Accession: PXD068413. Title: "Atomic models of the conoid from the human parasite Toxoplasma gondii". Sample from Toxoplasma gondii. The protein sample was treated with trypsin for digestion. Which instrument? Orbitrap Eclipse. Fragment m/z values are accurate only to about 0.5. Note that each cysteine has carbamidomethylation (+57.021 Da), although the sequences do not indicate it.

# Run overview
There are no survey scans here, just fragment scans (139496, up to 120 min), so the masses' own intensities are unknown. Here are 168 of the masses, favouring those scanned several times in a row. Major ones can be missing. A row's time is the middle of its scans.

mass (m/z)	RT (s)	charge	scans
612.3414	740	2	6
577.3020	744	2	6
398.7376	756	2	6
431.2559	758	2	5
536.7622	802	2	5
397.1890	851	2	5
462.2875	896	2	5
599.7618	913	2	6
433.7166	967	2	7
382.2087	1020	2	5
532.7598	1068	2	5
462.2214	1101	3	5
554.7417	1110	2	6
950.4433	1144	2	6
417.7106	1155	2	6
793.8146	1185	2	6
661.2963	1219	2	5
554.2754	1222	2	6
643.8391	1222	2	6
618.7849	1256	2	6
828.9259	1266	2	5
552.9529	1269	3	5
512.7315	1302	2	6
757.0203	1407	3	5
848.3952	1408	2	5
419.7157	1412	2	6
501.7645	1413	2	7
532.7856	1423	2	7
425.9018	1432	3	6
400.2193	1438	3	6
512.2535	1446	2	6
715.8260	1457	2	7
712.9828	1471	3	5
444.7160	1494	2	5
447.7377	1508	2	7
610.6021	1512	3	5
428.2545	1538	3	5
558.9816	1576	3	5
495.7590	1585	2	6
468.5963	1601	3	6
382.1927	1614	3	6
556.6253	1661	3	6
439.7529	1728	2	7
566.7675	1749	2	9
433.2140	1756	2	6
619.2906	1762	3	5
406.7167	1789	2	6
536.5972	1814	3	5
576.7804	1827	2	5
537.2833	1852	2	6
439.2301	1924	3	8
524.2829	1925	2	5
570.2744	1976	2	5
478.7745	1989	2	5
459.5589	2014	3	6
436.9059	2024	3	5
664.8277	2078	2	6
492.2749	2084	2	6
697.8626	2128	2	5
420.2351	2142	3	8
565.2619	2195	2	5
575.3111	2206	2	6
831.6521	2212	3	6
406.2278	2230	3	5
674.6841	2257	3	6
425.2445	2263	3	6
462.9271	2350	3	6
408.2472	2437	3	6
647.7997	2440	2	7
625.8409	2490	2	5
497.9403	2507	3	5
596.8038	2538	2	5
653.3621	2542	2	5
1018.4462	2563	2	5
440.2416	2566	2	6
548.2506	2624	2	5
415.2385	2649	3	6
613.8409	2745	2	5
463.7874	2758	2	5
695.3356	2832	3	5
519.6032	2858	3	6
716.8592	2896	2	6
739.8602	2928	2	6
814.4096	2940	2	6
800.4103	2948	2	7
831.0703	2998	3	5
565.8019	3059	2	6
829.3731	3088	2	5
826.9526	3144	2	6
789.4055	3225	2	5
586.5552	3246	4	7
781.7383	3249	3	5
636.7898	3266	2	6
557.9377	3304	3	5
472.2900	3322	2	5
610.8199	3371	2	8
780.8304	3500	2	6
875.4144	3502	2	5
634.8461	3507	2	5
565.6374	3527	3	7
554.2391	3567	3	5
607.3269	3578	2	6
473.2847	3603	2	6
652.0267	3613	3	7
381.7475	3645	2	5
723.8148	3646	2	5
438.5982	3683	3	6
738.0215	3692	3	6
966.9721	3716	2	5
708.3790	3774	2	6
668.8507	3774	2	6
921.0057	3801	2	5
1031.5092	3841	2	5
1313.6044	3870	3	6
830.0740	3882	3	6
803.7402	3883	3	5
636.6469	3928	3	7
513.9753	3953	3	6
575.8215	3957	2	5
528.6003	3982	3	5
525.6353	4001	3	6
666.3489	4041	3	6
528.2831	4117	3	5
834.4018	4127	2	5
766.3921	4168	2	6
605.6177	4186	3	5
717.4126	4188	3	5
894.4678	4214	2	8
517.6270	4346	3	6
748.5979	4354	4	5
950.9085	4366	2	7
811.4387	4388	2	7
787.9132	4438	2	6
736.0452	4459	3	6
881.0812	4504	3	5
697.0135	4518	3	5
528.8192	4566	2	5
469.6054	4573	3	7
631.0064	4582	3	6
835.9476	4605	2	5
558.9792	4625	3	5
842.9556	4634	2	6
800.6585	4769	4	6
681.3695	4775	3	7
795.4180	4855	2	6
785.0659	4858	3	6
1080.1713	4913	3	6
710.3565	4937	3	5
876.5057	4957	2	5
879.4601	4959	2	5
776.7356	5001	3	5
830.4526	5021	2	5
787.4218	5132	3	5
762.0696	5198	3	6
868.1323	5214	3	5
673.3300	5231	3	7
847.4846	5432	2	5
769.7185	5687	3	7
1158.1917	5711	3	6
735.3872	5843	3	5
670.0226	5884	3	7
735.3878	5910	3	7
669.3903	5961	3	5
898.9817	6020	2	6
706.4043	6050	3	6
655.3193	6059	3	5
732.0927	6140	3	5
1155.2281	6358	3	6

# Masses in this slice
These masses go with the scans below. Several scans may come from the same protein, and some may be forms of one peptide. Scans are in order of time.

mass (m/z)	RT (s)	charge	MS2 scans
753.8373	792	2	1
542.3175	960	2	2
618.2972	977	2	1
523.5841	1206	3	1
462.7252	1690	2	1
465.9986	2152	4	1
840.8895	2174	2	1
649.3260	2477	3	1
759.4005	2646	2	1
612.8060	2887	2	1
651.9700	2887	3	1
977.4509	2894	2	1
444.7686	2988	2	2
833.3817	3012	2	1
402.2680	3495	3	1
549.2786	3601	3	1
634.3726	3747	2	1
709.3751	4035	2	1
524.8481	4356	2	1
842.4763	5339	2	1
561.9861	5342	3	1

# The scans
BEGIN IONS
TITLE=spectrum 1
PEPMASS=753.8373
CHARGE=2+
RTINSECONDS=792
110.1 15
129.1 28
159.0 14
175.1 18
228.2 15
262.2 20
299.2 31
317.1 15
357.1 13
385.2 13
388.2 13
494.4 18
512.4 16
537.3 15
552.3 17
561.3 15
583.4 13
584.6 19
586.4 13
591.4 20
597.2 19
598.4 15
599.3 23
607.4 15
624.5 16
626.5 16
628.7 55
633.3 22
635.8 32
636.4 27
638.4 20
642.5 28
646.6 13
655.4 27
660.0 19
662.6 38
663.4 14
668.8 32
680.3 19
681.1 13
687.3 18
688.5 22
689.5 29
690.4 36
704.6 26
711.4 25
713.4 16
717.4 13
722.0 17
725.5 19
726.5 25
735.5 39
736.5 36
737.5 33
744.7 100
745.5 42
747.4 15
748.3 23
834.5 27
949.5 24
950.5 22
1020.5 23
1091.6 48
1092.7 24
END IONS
Rank 1: SASAVAADGDASGDQGK (very strong, 99%)
Identified fragments:
* 591.4 = y6
* 662.6 = y7
* 834.5 = y9
* 949.5 = y10
* 1020.5 = y11
* 1091.6 = y12
* 159.0 = b2
* 317.1 = b4
* 228.2 = b3-18
* 299.2 = b4-18
* 655.4 = b8-18
* 388.2 = a5
* 744.7 = parent-18(2+)
* 1092.7 = y12 M+1

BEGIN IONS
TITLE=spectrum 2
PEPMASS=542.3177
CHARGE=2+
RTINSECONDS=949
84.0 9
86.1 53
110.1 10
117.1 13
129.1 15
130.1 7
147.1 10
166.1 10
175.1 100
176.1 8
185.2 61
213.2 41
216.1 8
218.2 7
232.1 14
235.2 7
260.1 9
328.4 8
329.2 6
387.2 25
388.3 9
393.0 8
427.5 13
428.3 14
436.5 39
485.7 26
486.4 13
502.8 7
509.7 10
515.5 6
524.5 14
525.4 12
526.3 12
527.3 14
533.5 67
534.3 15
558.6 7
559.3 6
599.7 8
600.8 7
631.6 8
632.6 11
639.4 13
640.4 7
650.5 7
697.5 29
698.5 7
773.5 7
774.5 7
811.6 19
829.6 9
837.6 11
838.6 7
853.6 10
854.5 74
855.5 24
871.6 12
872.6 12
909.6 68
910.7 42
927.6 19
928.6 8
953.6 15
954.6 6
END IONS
Rank 1: unidentified

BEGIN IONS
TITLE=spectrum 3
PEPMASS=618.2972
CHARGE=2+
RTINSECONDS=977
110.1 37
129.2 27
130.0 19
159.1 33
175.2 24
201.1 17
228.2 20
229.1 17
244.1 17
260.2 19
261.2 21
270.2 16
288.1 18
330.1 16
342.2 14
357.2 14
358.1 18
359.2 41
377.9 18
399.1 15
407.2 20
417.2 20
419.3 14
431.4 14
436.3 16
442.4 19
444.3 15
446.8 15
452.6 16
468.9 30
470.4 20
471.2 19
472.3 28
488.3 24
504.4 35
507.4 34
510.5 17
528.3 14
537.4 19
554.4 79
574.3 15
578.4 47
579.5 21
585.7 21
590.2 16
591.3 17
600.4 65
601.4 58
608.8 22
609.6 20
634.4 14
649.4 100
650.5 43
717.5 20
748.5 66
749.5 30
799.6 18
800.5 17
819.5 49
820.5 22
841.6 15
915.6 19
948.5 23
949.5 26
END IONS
Rank 1: TGEEAVAAASSSR (very strong, 99%)
Identified fragments:
* 175.2 = y1
* 436.3 = y4
* 507.4 = y5
* 578.4 = y6
* 649.4 = y7
* 748.5 = y8
* 819.5 = y9
* 948.5 = y10
* 159.1 = b2
* 288.1 = b3
* 417.2 = b4
* 488.3 = b5
* 419.3 = y4-17
* 270.2 = b3-18
* 260.2 = a3
* 579.5 = y6 M+1
* 650.5 = y7 M+1
* 749.5 = y8 M+1
* 820.5 = y9 M+1

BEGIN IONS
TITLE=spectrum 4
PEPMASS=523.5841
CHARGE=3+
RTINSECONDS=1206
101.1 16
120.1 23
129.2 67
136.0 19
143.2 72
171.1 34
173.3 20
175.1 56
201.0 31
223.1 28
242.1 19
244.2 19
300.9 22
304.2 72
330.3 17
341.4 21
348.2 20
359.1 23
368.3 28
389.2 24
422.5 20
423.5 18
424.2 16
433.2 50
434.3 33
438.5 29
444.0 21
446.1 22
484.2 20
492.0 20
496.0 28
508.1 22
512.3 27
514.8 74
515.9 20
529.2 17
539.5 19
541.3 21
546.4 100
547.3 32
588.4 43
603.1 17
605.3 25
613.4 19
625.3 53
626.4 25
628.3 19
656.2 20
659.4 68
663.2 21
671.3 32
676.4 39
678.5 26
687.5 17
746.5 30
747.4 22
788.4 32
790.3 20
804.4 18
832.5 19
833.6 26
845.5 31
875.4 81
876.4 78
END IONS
Rank 1: NETFSTVGKPDAM[Oxidation]R (weak, 60%) / something else (weak, 40%)
Identified fragments:
* 175.1 = y1
* 508.1 = y4
* 605.3 = y5
* 790.3 = y7
* 496.0 = y9(2+)
* 539.5 = y10(2+)
* 244.2 = b2
* 304.2 = y2-18
* 663.2 = y12(2+) or b6-17
* 120.1 = immonium F

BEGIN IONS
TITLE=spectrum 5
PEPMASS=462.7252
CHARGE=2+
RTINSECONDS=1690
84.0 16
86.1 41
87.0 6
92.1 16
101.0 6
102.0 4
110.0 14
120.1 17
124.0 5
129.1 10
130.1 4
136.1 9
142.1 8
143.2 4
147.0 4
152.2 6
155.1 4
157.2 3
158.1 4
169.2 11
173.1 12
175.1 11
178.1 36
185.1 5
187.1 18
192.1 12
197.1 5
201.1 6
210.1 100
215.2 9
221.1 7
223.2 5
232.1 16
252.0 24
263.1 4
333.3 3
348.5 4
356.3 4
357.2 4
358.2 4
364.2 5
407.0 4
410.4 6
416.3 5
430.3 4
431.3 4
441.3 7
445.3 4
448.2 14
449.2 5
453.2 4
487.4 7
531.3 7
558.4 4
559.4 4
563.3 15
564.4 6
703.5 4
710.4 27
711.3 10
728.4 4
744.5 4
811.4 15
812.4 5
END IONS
Rank 1: LTFDTDGR (very strong, 99%)
Identified fragments:
* 175.1 = y1
* 232.1 = y2
* 448.2 = y4
* 563.3 = y5
* 710.4 = y6
* 811.4 = y7
* 215.2 = b2
* 157.2 = y1-18
* 158.1 = y1-17
* 197.1 = b2-18
* 187.1 = a2
* 120.1 = immonium F
* 449.2 = y4 M+1
* 564.4 = y5 M+1
* 711.3 = y6 M+1
* 812.4 = y7 M+1

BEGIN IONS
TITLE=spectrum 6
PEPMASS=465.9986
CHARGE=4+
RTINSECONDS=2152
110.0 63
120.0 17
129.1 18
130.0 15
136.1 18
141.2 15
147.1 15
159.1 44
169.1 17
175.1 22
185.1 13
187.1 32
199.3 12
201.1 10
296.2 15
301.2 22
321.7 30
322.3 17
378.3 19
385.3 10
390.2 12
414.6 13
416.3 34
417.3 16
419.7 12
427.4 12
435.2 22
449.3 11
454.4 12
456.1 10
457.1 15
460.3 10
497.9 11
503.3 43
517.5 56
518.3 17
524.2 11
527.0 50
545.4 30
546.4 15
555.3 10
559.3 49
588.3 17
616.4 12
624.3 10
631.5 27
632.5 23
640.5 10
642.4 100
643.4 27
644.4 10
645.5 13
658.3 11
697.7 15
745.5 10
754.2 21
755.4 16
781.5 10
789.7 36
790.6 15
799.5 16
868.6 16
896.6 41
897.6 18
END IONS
Rank 1: VSPALDRPFVHPESGPR (very strong, 99%)
Identified fragments:
* 175.1 = y1
* 416.3 = y4
* 545.4 = y5
* 642.4 = y6
* 321.7 = y6(2+)
* 697.7 = y12(2+)
* 754.2 = y13(2+)
* 503.3 = y13(3+)
* 789.7 = y14(2+)
* 527.0 = y14(3+)
* 559.3 = y15(3+)
* 187.1 = b2
* 159.1 = a2
* 110.0 = immonium H
* 643.4 = y6 M+1

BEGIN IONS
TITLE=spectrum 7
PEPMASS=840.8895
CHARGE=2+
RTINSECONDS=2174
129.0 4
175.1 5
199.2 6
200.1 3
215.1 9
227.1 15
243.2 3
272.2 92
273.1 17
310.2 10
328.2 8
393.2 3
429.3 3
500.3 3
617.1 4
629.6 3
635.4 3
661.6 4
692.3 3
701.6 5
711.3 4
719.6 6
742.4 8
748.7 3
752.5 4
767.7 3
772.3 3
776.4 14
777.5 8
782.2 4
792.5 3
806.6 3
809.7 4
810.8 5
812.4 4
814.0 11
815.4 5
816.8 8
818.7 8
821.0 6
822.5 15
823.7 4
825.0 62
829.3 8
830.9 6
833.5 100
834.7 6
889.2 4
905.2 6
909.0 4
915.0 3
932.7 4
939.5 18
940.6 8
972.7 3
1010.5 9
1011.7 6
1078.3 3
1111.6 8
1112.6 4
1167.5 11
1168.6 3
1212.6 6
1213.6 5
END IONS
Rank 1: ELPETTAYGSSSADPR (very strong, 99%)
Identified fragments:
* 175.1 = y1
* 272.2 = y2
* 776.4 = y8
* 939.5 = y9
* 1010.5 = y10
* 1111.6 = y11
* 1212.6 = y12
* 243.2 = b2
* 742.4 = b7
* 215.1 = a2
* 777.5 = y8 M+1
* 940.6 = y9 M+1
* 1011.7 = y10 M+1
* 1112.6 = y11 M+1
* 1213.6 = y12 M+1

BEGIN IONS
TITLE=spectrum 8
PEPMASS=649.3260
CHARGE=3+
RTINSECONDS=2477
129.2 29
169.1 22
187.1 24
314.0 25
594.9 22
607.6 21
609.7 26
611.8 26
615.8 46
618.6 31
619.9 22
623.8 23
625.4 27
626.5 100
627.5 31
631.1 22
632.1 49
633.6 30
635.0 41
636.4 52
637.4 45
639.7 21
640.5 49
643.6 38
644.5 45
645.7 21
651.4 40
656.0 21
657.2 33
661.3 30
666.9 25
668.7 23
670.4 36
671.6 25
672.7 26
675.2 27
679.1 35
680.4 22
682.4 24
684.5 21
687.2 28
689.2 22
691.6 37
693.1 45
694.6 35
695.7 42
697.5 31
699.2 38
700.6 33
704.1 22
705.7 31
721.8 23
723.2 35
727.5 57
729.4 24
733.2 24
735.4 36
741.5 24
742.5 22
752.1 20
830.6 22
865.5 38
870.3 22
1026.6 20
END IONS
Rank 1: ERDEAYTPASVTPPSAVR (weak, 60%) / something else (weak, 40%)
Identified fragments:
* 626.5 = y6
* 314.0 = y6(2+)
* 727.5 = y7
* 865.5 = b7
* 643.6 = parent-18(3+)
* 627.5 = y6 M+1

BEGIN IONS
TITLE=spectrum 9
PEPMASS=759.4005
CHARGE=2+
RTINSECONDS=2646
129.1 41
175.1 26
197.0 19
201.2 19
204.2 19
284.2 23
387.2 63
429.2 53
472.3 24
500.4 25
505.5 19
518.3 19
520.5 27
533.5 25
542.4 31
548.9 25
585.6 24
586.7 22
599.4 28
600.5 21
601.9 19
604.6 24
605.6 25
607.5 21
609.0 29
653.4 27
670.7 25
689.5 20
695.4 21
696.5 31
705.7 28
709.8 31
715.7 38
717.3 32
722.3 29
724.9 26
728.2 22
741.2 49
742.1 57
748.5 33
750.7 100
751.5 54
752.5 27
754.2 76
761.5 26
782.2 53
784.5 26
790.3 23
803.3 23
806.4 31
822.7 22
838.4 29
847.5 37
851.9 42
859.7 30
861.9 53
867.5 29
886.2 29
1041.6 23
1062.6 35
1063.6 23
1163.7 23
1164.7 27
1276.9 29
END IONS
Rank 1: QLLTSQGTALSDAGR (very strong, 99%)
Identified fragments:
* 175.1 = y1
* 505.5 = y5
* 689.5 = y7
* 790.3 = y8
* 847.5 = y9
* 1062.6 = y11
* 1163.7 = y12
* 1276.9 = y13
* 695.4 = y14(2+)
* 653.4 = b6-18
* 750.7 = parent-18(2+)
* 1063.6 = y11 M+1

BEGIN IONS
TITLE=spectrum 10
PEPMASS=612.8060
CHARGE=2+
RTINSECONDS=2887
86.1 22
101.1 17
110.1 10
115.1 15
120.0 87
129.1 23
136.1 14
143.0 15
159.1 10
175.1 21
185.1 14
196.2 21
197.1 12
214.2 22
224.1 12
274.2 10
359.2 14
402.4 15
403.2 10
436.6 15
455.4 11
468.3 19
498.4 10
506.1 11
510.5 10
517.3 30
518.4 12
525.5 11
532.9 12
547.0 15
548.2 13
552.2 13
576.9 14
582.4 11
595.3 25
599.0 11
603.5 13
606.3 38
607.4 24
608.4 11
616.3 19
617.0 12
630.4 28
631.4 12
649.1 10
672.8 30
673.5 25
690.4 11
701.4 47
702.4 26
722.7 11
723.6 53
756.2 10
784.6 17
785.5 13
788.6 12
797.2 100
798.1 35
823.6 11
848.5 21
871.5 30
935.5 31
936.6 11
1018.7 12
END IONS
Rank 1: AAFSM[Oxidation]ALDQVR (very strong, 99%)
Identified fragments:
* 175.1 = y1
* 274.2 = y2
* 402.4 = y3
* 517.3 = y4
* 630.4 = y5
* 701.4 = y6
* 848.5 = y7
* 935.5 = y8
* 468.3 = y8(2+)
* 143.0 = b2
* 595.3 = b6
* 359.2 = b4-18
* 690.4 = b7-18
* 115.1 = a2
* 86.1 = immonium L/I
* 120.0 = immonium F
* 518.4 = y4 M+1
* 631.4 = y5 M+1
* 702.4 = y6 M+1
* 936.6 = y8 M+1

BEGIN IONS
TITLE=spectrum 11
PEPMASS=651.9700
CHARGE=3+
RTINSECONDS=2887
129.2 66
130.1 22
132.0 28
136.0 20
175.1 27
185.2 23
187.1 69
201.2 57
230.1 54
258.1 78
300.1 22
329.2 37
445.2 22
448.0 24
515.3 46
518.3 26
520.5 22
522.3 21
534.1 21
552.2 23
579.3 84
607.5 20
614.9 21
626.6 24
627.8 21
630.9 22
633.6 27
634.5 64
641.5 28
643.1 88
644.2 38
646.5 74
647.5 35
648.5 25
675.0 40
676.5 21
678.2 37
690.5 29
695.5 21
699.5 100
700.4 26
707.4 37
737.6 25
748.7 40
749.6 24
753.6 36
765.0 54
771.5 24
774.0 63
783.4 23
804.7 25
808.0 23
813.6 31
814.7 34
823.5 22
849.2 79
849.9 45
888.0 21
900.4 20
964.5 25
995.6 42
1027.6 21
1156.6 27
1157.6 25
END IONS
Rank 1: AWAEVLQEDEHGAGEAGGK (very strong, 99%)
Identified fragments:
* 518.3 = y6
* 646.5 = y8
* 783.4 = y9
* 1027.6 = y11
* 1156.6 = y12
* 643.1 = y13(2+)
* 699.5 = y14(2+)
* 748.7 = y15(2+)
* 813.6 = y16(2+)
* 849.2 = y17(2+)
* 258.1 = b2
* 329.2 = b3
* 129.2 = y1-18
* 448.0 = y10-18(2+)
* 690.5 = y14-18(2+)
* 230.1 = a2
* 647.5 = y8 M+1
* 1157.6 = y12 M+1

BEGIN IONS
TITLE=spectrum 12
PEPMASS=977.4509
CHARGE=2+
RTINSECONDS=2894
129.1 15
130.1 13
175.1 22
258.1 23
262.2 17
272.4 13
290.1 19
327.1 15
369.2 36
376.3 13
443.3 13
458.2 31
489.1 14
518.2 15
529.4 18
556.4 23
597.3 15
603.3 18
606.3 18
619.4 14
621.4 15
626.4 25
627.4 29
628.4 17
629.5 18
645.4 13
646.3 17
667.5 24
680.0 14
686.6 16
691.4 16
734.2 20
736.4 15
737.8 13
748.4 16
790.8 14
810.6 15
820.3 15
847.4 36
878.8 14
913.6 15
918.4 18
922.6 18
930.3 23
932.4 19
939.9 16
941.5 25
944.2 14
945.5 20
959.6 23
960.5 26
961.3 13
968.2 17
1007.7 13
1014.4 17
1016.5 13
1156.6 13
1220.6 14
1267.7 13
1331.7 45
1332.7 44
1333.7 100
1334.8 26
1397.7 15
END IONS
Same neutral mass as scan 11, at another charge and at about the same time. Recurring here: scan 11's b2, y6, y8 and y12.
Rank 1: AWAEVLQEDEHGAGEAGGK (strong, 90%)
Identified fragments:
* 518.2 = y6
* 646.3 = y8
* 1156.6 = y12
* 1397.7 = y14
* 258.1 = b2
* 458.2 = b4
* 847.4 = b16(2+)
* 129.1 = y1-18
* 443.3 = y5-18
* 529.4 = a5

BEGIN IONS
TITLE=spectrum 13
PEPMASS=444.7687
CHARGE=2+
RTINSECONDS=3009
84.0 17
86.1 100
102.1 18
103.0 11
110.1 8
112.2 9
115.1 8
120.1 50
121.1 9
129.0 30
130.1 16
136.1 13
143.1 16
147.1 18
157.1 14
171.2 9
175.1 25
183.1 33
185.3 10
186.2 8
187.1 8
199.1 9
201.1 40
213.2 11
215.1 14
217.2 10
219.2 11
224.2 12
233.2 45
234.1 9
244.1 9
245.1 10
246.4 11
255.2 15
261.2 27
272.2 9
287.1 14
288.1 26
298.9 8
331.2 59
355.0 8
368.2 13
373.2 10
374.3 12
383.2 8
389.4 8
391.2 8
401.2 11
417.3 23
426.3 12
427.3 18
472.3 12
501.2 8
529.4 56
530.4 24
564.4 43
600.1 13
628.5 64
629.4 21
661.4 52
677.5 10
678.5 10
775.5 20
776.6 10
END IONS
Rank 1: unknown

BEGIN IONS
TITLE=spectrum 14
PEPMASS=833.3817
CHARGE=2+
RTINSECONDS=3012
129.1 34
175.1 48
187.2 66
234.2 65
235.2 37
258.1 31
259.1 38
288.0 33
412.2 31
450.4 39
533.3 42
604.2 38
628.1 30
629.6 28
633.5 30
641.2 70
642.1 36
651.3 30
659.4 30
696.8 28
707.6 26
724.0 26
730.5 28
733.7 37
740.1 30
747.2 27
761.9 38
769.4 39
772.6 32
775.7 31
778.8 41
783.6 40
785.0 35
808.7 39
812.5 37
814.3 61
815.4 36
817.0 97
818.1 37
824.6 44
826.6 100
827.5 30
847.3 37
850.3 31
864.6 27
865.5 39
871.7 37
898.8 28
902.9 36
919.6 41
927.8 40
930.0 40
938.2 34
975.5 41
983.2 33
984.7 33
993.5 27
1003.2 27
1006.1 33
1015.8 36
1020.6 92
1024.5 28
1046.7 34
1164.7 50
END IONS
Rank 1: DVGDDGSTSGEGLLSTR (strong, 90%)
Identified fragments:
* 175.1 = y1
* 919.6 = y9
* 1020.6 = y10
* 1164.7 = y12
* 187.2 = a2
* 824.6 = parent-18(2+)

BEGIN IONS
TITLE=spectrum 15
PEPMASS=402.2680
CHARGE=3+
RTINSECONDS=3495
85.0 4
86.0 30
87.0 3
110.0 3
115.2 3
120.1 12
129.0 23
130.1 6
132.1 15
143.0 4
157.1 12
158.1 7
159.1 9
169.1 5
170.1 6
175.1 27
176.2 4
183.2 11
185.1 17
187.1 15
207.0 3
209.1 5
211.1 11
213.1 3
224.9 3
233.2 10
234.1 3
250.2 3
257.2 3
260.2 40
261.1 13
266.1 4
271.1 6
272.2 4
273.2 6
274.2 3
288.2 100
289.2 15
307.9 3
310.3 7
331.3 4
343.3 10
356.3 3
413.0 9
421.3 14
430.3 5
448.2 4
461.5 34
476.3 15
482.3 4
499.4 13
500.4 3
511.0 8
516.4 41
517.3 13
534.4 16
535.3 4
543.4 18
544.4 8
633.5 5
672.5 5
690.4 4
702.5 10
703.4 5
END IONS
Rank 1: LAVPLVIPARR (very strong, 99%)
Identified fragments:
* 175.1 = y1
* 331.3 = y2
* 499.4 = y4
* 356.3 = y6(2+)
* 413.0 = y7(2+)
* 461.5 = y8(2+)
* 511.0 = y9(2+)
* 185.1 = b2
* 476.3 = b5-18
* 288.2 = b6-18(2+)
* 157.1 = a2 or y1-18
* 86.0 = immonium L/I
* 500.4 = y4 M+1

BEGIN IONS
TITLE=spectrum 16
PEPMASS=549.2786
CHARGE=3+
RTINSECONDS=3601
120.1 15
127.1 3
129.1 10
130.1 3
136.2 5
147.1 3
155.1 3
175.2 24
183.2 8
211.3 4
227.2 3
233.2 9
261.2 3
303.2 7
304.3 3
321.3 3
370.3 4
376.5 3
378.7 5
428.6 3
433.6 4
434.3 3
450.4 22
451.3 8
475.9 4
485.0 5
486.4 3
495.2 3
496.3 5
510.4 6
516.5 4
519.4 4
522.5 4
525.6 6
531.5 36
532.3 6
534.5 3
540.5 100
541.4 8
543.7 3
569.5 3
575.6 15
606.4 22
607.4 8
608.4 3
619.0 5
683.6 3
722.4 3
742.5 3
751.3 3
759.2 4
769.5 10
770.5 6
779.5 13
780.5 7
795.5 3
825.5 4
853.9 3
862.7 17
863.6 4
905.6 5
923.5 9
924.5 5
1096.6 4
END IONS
Rank 1: unknown

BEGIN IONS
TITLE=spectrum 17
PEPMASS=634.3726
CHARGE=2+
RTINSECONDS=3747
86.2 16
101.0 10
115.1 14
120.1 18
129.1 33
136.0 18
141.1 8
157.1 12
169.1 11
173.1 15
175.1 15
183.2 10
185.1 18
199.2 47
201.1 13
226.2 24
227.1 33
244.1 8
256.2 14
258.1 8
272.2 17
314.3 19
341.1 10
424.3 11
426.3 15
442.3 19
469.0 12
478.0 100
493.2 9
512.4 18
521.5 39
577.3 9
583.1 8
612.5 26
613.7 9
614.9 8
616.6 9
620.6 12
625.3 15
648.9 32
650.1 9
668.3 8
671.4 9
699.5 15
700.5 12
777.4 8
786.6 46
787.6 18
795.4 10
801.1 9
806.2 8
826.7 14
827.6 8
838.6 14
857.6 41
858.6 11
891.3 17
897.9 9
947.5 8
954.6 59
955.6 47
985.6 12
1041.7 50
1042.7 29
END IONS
Rank 1: LLSPASSGLGLPR (very strong, 99%)
Identified fragments:
* 175.1 = y1
* 272.2 = y2
* 442.3 = y4
* 612.5 = y6
* 699.5 = y7
* 786.6 = y8
* 857.6 = y9
* 954.6 = y10
* 478.0 = y10(2+)
* 1041.7 = y11
* 521.5 = y11(2+)
* 227.1 = b2
* 314.3 = b3
* 157.1 = y1-18
* 424.3 = y4-18
* 199.2 = a2
* 625.3 = parent-18(2+)
* 787.6 = y8 M+1
* 858.6 = y9 M+1
* 1042.7 = y11 M+1

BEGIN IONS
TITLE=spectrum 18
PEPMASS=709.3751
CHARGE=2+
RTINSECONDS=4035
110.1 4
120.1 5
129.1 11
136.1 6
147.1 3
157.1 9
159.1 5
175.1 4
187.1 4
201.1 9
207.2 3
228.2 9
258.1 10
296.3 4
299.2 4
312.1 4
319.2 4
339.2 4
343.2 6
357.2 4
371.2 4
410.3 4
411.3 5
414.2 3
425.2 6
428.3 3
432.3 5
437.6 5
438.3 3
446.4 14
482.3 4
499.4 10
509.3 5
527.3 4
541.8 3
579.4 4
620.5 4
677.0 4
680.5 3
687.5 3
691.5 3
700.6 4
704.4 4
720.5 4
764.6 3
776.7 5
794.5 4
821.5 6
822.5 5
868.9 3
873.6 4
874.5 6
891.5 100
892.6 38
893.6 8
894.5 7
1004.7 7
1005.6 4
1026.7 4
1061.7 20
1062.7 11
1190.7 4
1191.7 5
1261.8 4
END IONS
Rank 1: GVAEGLPNTFLGSR (very strong, 99%)
Identified fragments:
* 175.1 = y1
* 319.2 = y3
* 432.3 = y4
* 579.4 = y5
* 680.5 = y6
* 794.5 = y7
* 891.5 = y8
* 446.4 = y8(2+)
* 1004.7 = y9
* 1061.7 = y10
* 1190.7 = y11
* 1261.8 = y12
* 157.1 = b2
* 228.2 = b3
* 357.2 = b4
* 414.2 = b5
* 527.3 = b6
* 873.6 = y8-18
* 874.5 = y8-17
* 339.2 = b4-18
* 509.3 = b6-18
* 720.5 = b8-18
* 821.5 = b9-18
* 129.1 = a2
* 499.4 = a6
* 120.1 = immonium F
* 892.6 = y8 M+1
* 1005.6 = y9 M+1
* 1062.7 = y10 M+1

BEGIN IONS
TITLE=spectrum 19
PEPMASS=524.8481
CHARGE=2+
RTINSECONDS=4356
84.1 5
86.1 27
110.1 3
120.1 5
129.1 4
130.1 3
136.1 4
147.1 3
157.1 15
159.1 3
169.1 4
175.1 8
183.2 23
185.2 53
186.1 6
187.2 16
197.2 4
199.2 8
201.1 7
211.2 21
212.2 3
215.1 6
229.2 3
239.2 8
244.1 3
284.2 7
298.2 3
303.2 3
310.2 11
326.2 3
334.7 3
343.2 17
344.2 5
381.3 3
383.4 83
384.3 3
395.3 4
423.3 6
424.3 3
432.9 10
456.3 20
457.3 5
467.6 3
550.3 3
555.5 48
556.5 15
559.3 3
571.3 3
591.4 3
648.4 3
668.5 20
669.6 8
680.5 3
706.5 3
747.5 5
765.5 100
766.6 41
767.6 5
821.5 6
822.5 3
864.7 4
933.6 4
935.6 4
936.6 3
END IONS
Relative to scan 15, this peptide measures about 156.10 Da lighter. The peaks in common include that scan's b2 and y1. Moved by the same mass, divided by the ion's charge: scan 15's y4 to 343.2 (y3 here), y8(2+) to 383.4 (y7(2+) here), y9(2+) to 432.9 (y8(2+) here).
Rank 1: LAVPLVIPAR (very strong, 99%)
Identified fragments:
* 175.1 = y1
* 343.2 = y3
* 456.3 = y4
* 555.5 = y5
* 668.5 = y6
* 765.5 = y7
* 383.4 = y7(2+)
* 864.7 = y8
* 432.9 = y8(2+)
* 935.6 = y9
* 185.2 = b2
* 284.2 = b3
* 381.3 = b4
* 706.5 = b7
* 229.2 = y2-17
* 326.2 = y3-17
* 157.1 = a2 or y1-18
* 457.3 = y4 M+1
* 556.5 = y5 M+1
* 669.6 = y6 M+1
* 766.6 = y7 M+1

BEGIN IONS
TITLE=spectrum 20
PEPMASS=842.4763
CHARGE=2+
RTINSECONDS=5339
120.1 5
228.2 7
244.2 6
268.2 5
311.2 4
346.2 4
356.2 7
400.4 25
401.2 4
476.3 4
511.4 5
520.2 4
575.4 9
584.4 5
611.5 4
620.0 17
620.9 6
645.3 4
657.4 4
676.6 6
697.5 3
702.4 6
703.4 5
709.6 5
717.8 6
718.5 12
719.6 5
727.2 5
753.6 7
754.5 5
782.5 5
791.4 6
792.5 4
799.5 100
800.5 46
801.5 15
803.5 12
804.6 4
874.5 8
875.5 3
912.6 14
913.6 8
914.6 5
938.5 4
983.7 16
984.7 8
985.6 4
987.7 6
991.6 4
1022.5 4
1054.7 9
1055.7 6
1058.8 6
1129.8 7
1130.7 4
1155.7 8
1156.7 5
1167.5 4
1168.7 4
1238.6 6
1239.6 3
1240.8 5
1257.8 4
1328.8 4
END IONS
Rank 1: VQQAQAALAPLFDLAK (very strong, 99%)
Identified fragments:
* 803.5 = y7
* 874.5 = y8
* 987.7 = y9
* 1058.8 = y10
* 1129.8 = y11
* 1257.8 = y12
* 1328.8 = y13
* 228.2 = b2
* 356.2 = b3
* 697.5 = b7
* 1238.6 = b12
* 575.4 = y5-18
* 1240.8 = y12-17
* 782.5 = a8
* 120.1 = immonium F
* 804.6 = y7 M+1
* 875.5 = y8 M+1
* 1130.7 = y11 M+1
* 1239.6 = b12 M+1

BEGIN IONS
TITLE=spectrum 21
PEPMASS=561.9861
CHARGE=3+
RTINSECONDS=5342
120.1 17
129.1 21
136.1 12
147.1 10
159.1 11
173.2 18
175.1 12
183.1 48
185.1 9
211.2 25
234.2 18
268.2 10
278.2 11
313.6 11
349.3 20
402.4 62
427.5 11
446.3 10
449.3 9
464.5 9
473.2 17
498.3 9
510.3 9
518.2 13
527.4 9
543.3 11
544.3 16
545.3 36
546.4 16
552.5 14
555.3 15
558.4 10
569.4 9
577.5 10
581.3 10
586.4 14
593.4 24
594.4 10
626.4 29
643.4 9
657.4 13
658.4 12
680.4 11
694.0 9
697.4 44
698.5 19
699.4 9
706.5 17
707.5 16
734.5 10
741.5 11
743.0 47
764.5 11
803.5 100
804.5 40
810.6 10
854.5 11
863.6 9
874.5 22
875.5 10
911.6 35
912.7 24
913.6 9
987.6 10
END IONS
The same neutral mass as scan 20, in a different charge state and at about the same time. Recurring here: that scan's b7, y7, y8 and y9.
Rank 1: VQQAQAALAPLFDLAK (very strong, 99%)
Identified fragments:
* 147.1 = y1
* 446.3 = y4
* 593.4 = y5
* 706.5 = y6
* 803.5 = y7
* 402.4 = y7(2+)
* 874.5 = y8
* 987.6 = y9
* 555.3 = b5
* 626.4 = b6
* 697.4 = b7
* 810.6 = b8
* 211.2 = b2-17
* 680.4 = b7-17
* 120.1 = immonium F
* 594.4 = y5 M+1
* 698.5 = b7 M+1
* 804.5 = y7 M+1
* 875.5 = y8 M+1

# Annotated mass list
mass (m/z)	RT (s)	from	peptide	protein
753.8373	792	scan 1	SASAVAADGDASGDQGK	Na+/H+ exchanger NHE1 (S8F167)
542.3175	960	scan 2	unknown	-
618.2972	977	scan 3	TGEEAVAAASSSR	Na+/H+ exchanger NHE1 (S8F167)
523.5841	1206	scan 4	NETFSTVGKPDAM[Oxidation]R (uncertain)	GYF domain-containing protein (A0A125YLC1), if the peptide is right
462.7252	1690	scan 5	LTFDTDGR	Na+/H+ exchanger NHE1 (S8F167)
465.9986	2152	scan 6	VSPALDRPFVHPESGPR	GYF domain-containing protein (A0A125YLC1)
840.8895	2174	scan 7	ELPETTAYGSSSADPR	Na+/H+ exchanger NHE1 (S8F167)
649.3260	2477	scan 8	ERDEAYTPASVTPPSAVR (uncertain)	Na+/H+ exchanger NHE1 (S8F167), if the peptide is right
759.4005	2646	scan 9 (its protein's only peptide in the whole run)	QLLTSQGTALSDAGR	Poly(A) RNA polymerase mitochondrial-like central palm domain-containing protein (S8F220) (rests on one peptide)
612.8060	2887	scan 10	AAFSM[Oxidation]ALDQVR	Na+/H+ exchanger NHE1 (S8F167)
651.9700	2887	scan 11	AWAEVLQEDEHGAGEAGGK	Na+/H+ exchanger NHE1 (S8F167)
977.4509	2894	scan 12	AWAEVLQEDEHGAGEAGGK	Na+/H+ exchanger NHE1 (S8F167)
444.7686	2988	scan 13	unknown	-
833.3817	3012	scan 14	DVGDDGSTSGEGLLSTR	Na+/H+ exchanger NHE1 (S8F167)
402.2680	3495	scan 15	LAVPLVIPARR	Na+/H+ exchanger NHE1 (S8F167)
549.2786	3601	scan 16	unknown	-
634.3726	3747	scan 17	LLSPASSGLGLPR	Na+/H+ exchanger NHE1 (S8F167)
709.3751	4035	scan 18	GVAEGLPNTFLGSR	Na+/H+ exchanger NHE1 (S8F167)
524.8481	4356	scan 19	LAVPLVIPAR	Na+/H+ exchanger NHE1 (S8F167)
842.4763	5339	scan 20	VQQAQAALAPLFDLAK	GYF domain-containing protein (A0A125YLC1)
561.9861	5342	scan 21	VQQAQAALAPLFDLAK	GYF domain-containing protein (A0A125YLC1)

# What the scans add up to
- Scans 1, 3, 5, 7, 10, 11, 12, 14, 15, 17, 18 and 19: 11 peptides of Na+/H+ exchanger NHE1 (TGME49_259200, S8F167). These scans cover residues 954-964, 976-1004, 1076-1089, 1229-1241, 1309-1316, 1416-1426, 1451-1467, 1681-1697 and 1919-1937 of its 2288 residues. Scan 8 may belong here too.
- Scans 6, 20 and 21: 2 peptides of GYF domain-containing protein (TGME49_315700, A0A125YLC1). These scans cover residues 444-460 and 789-804 of its 825 residues. Scan 4 may belong here too.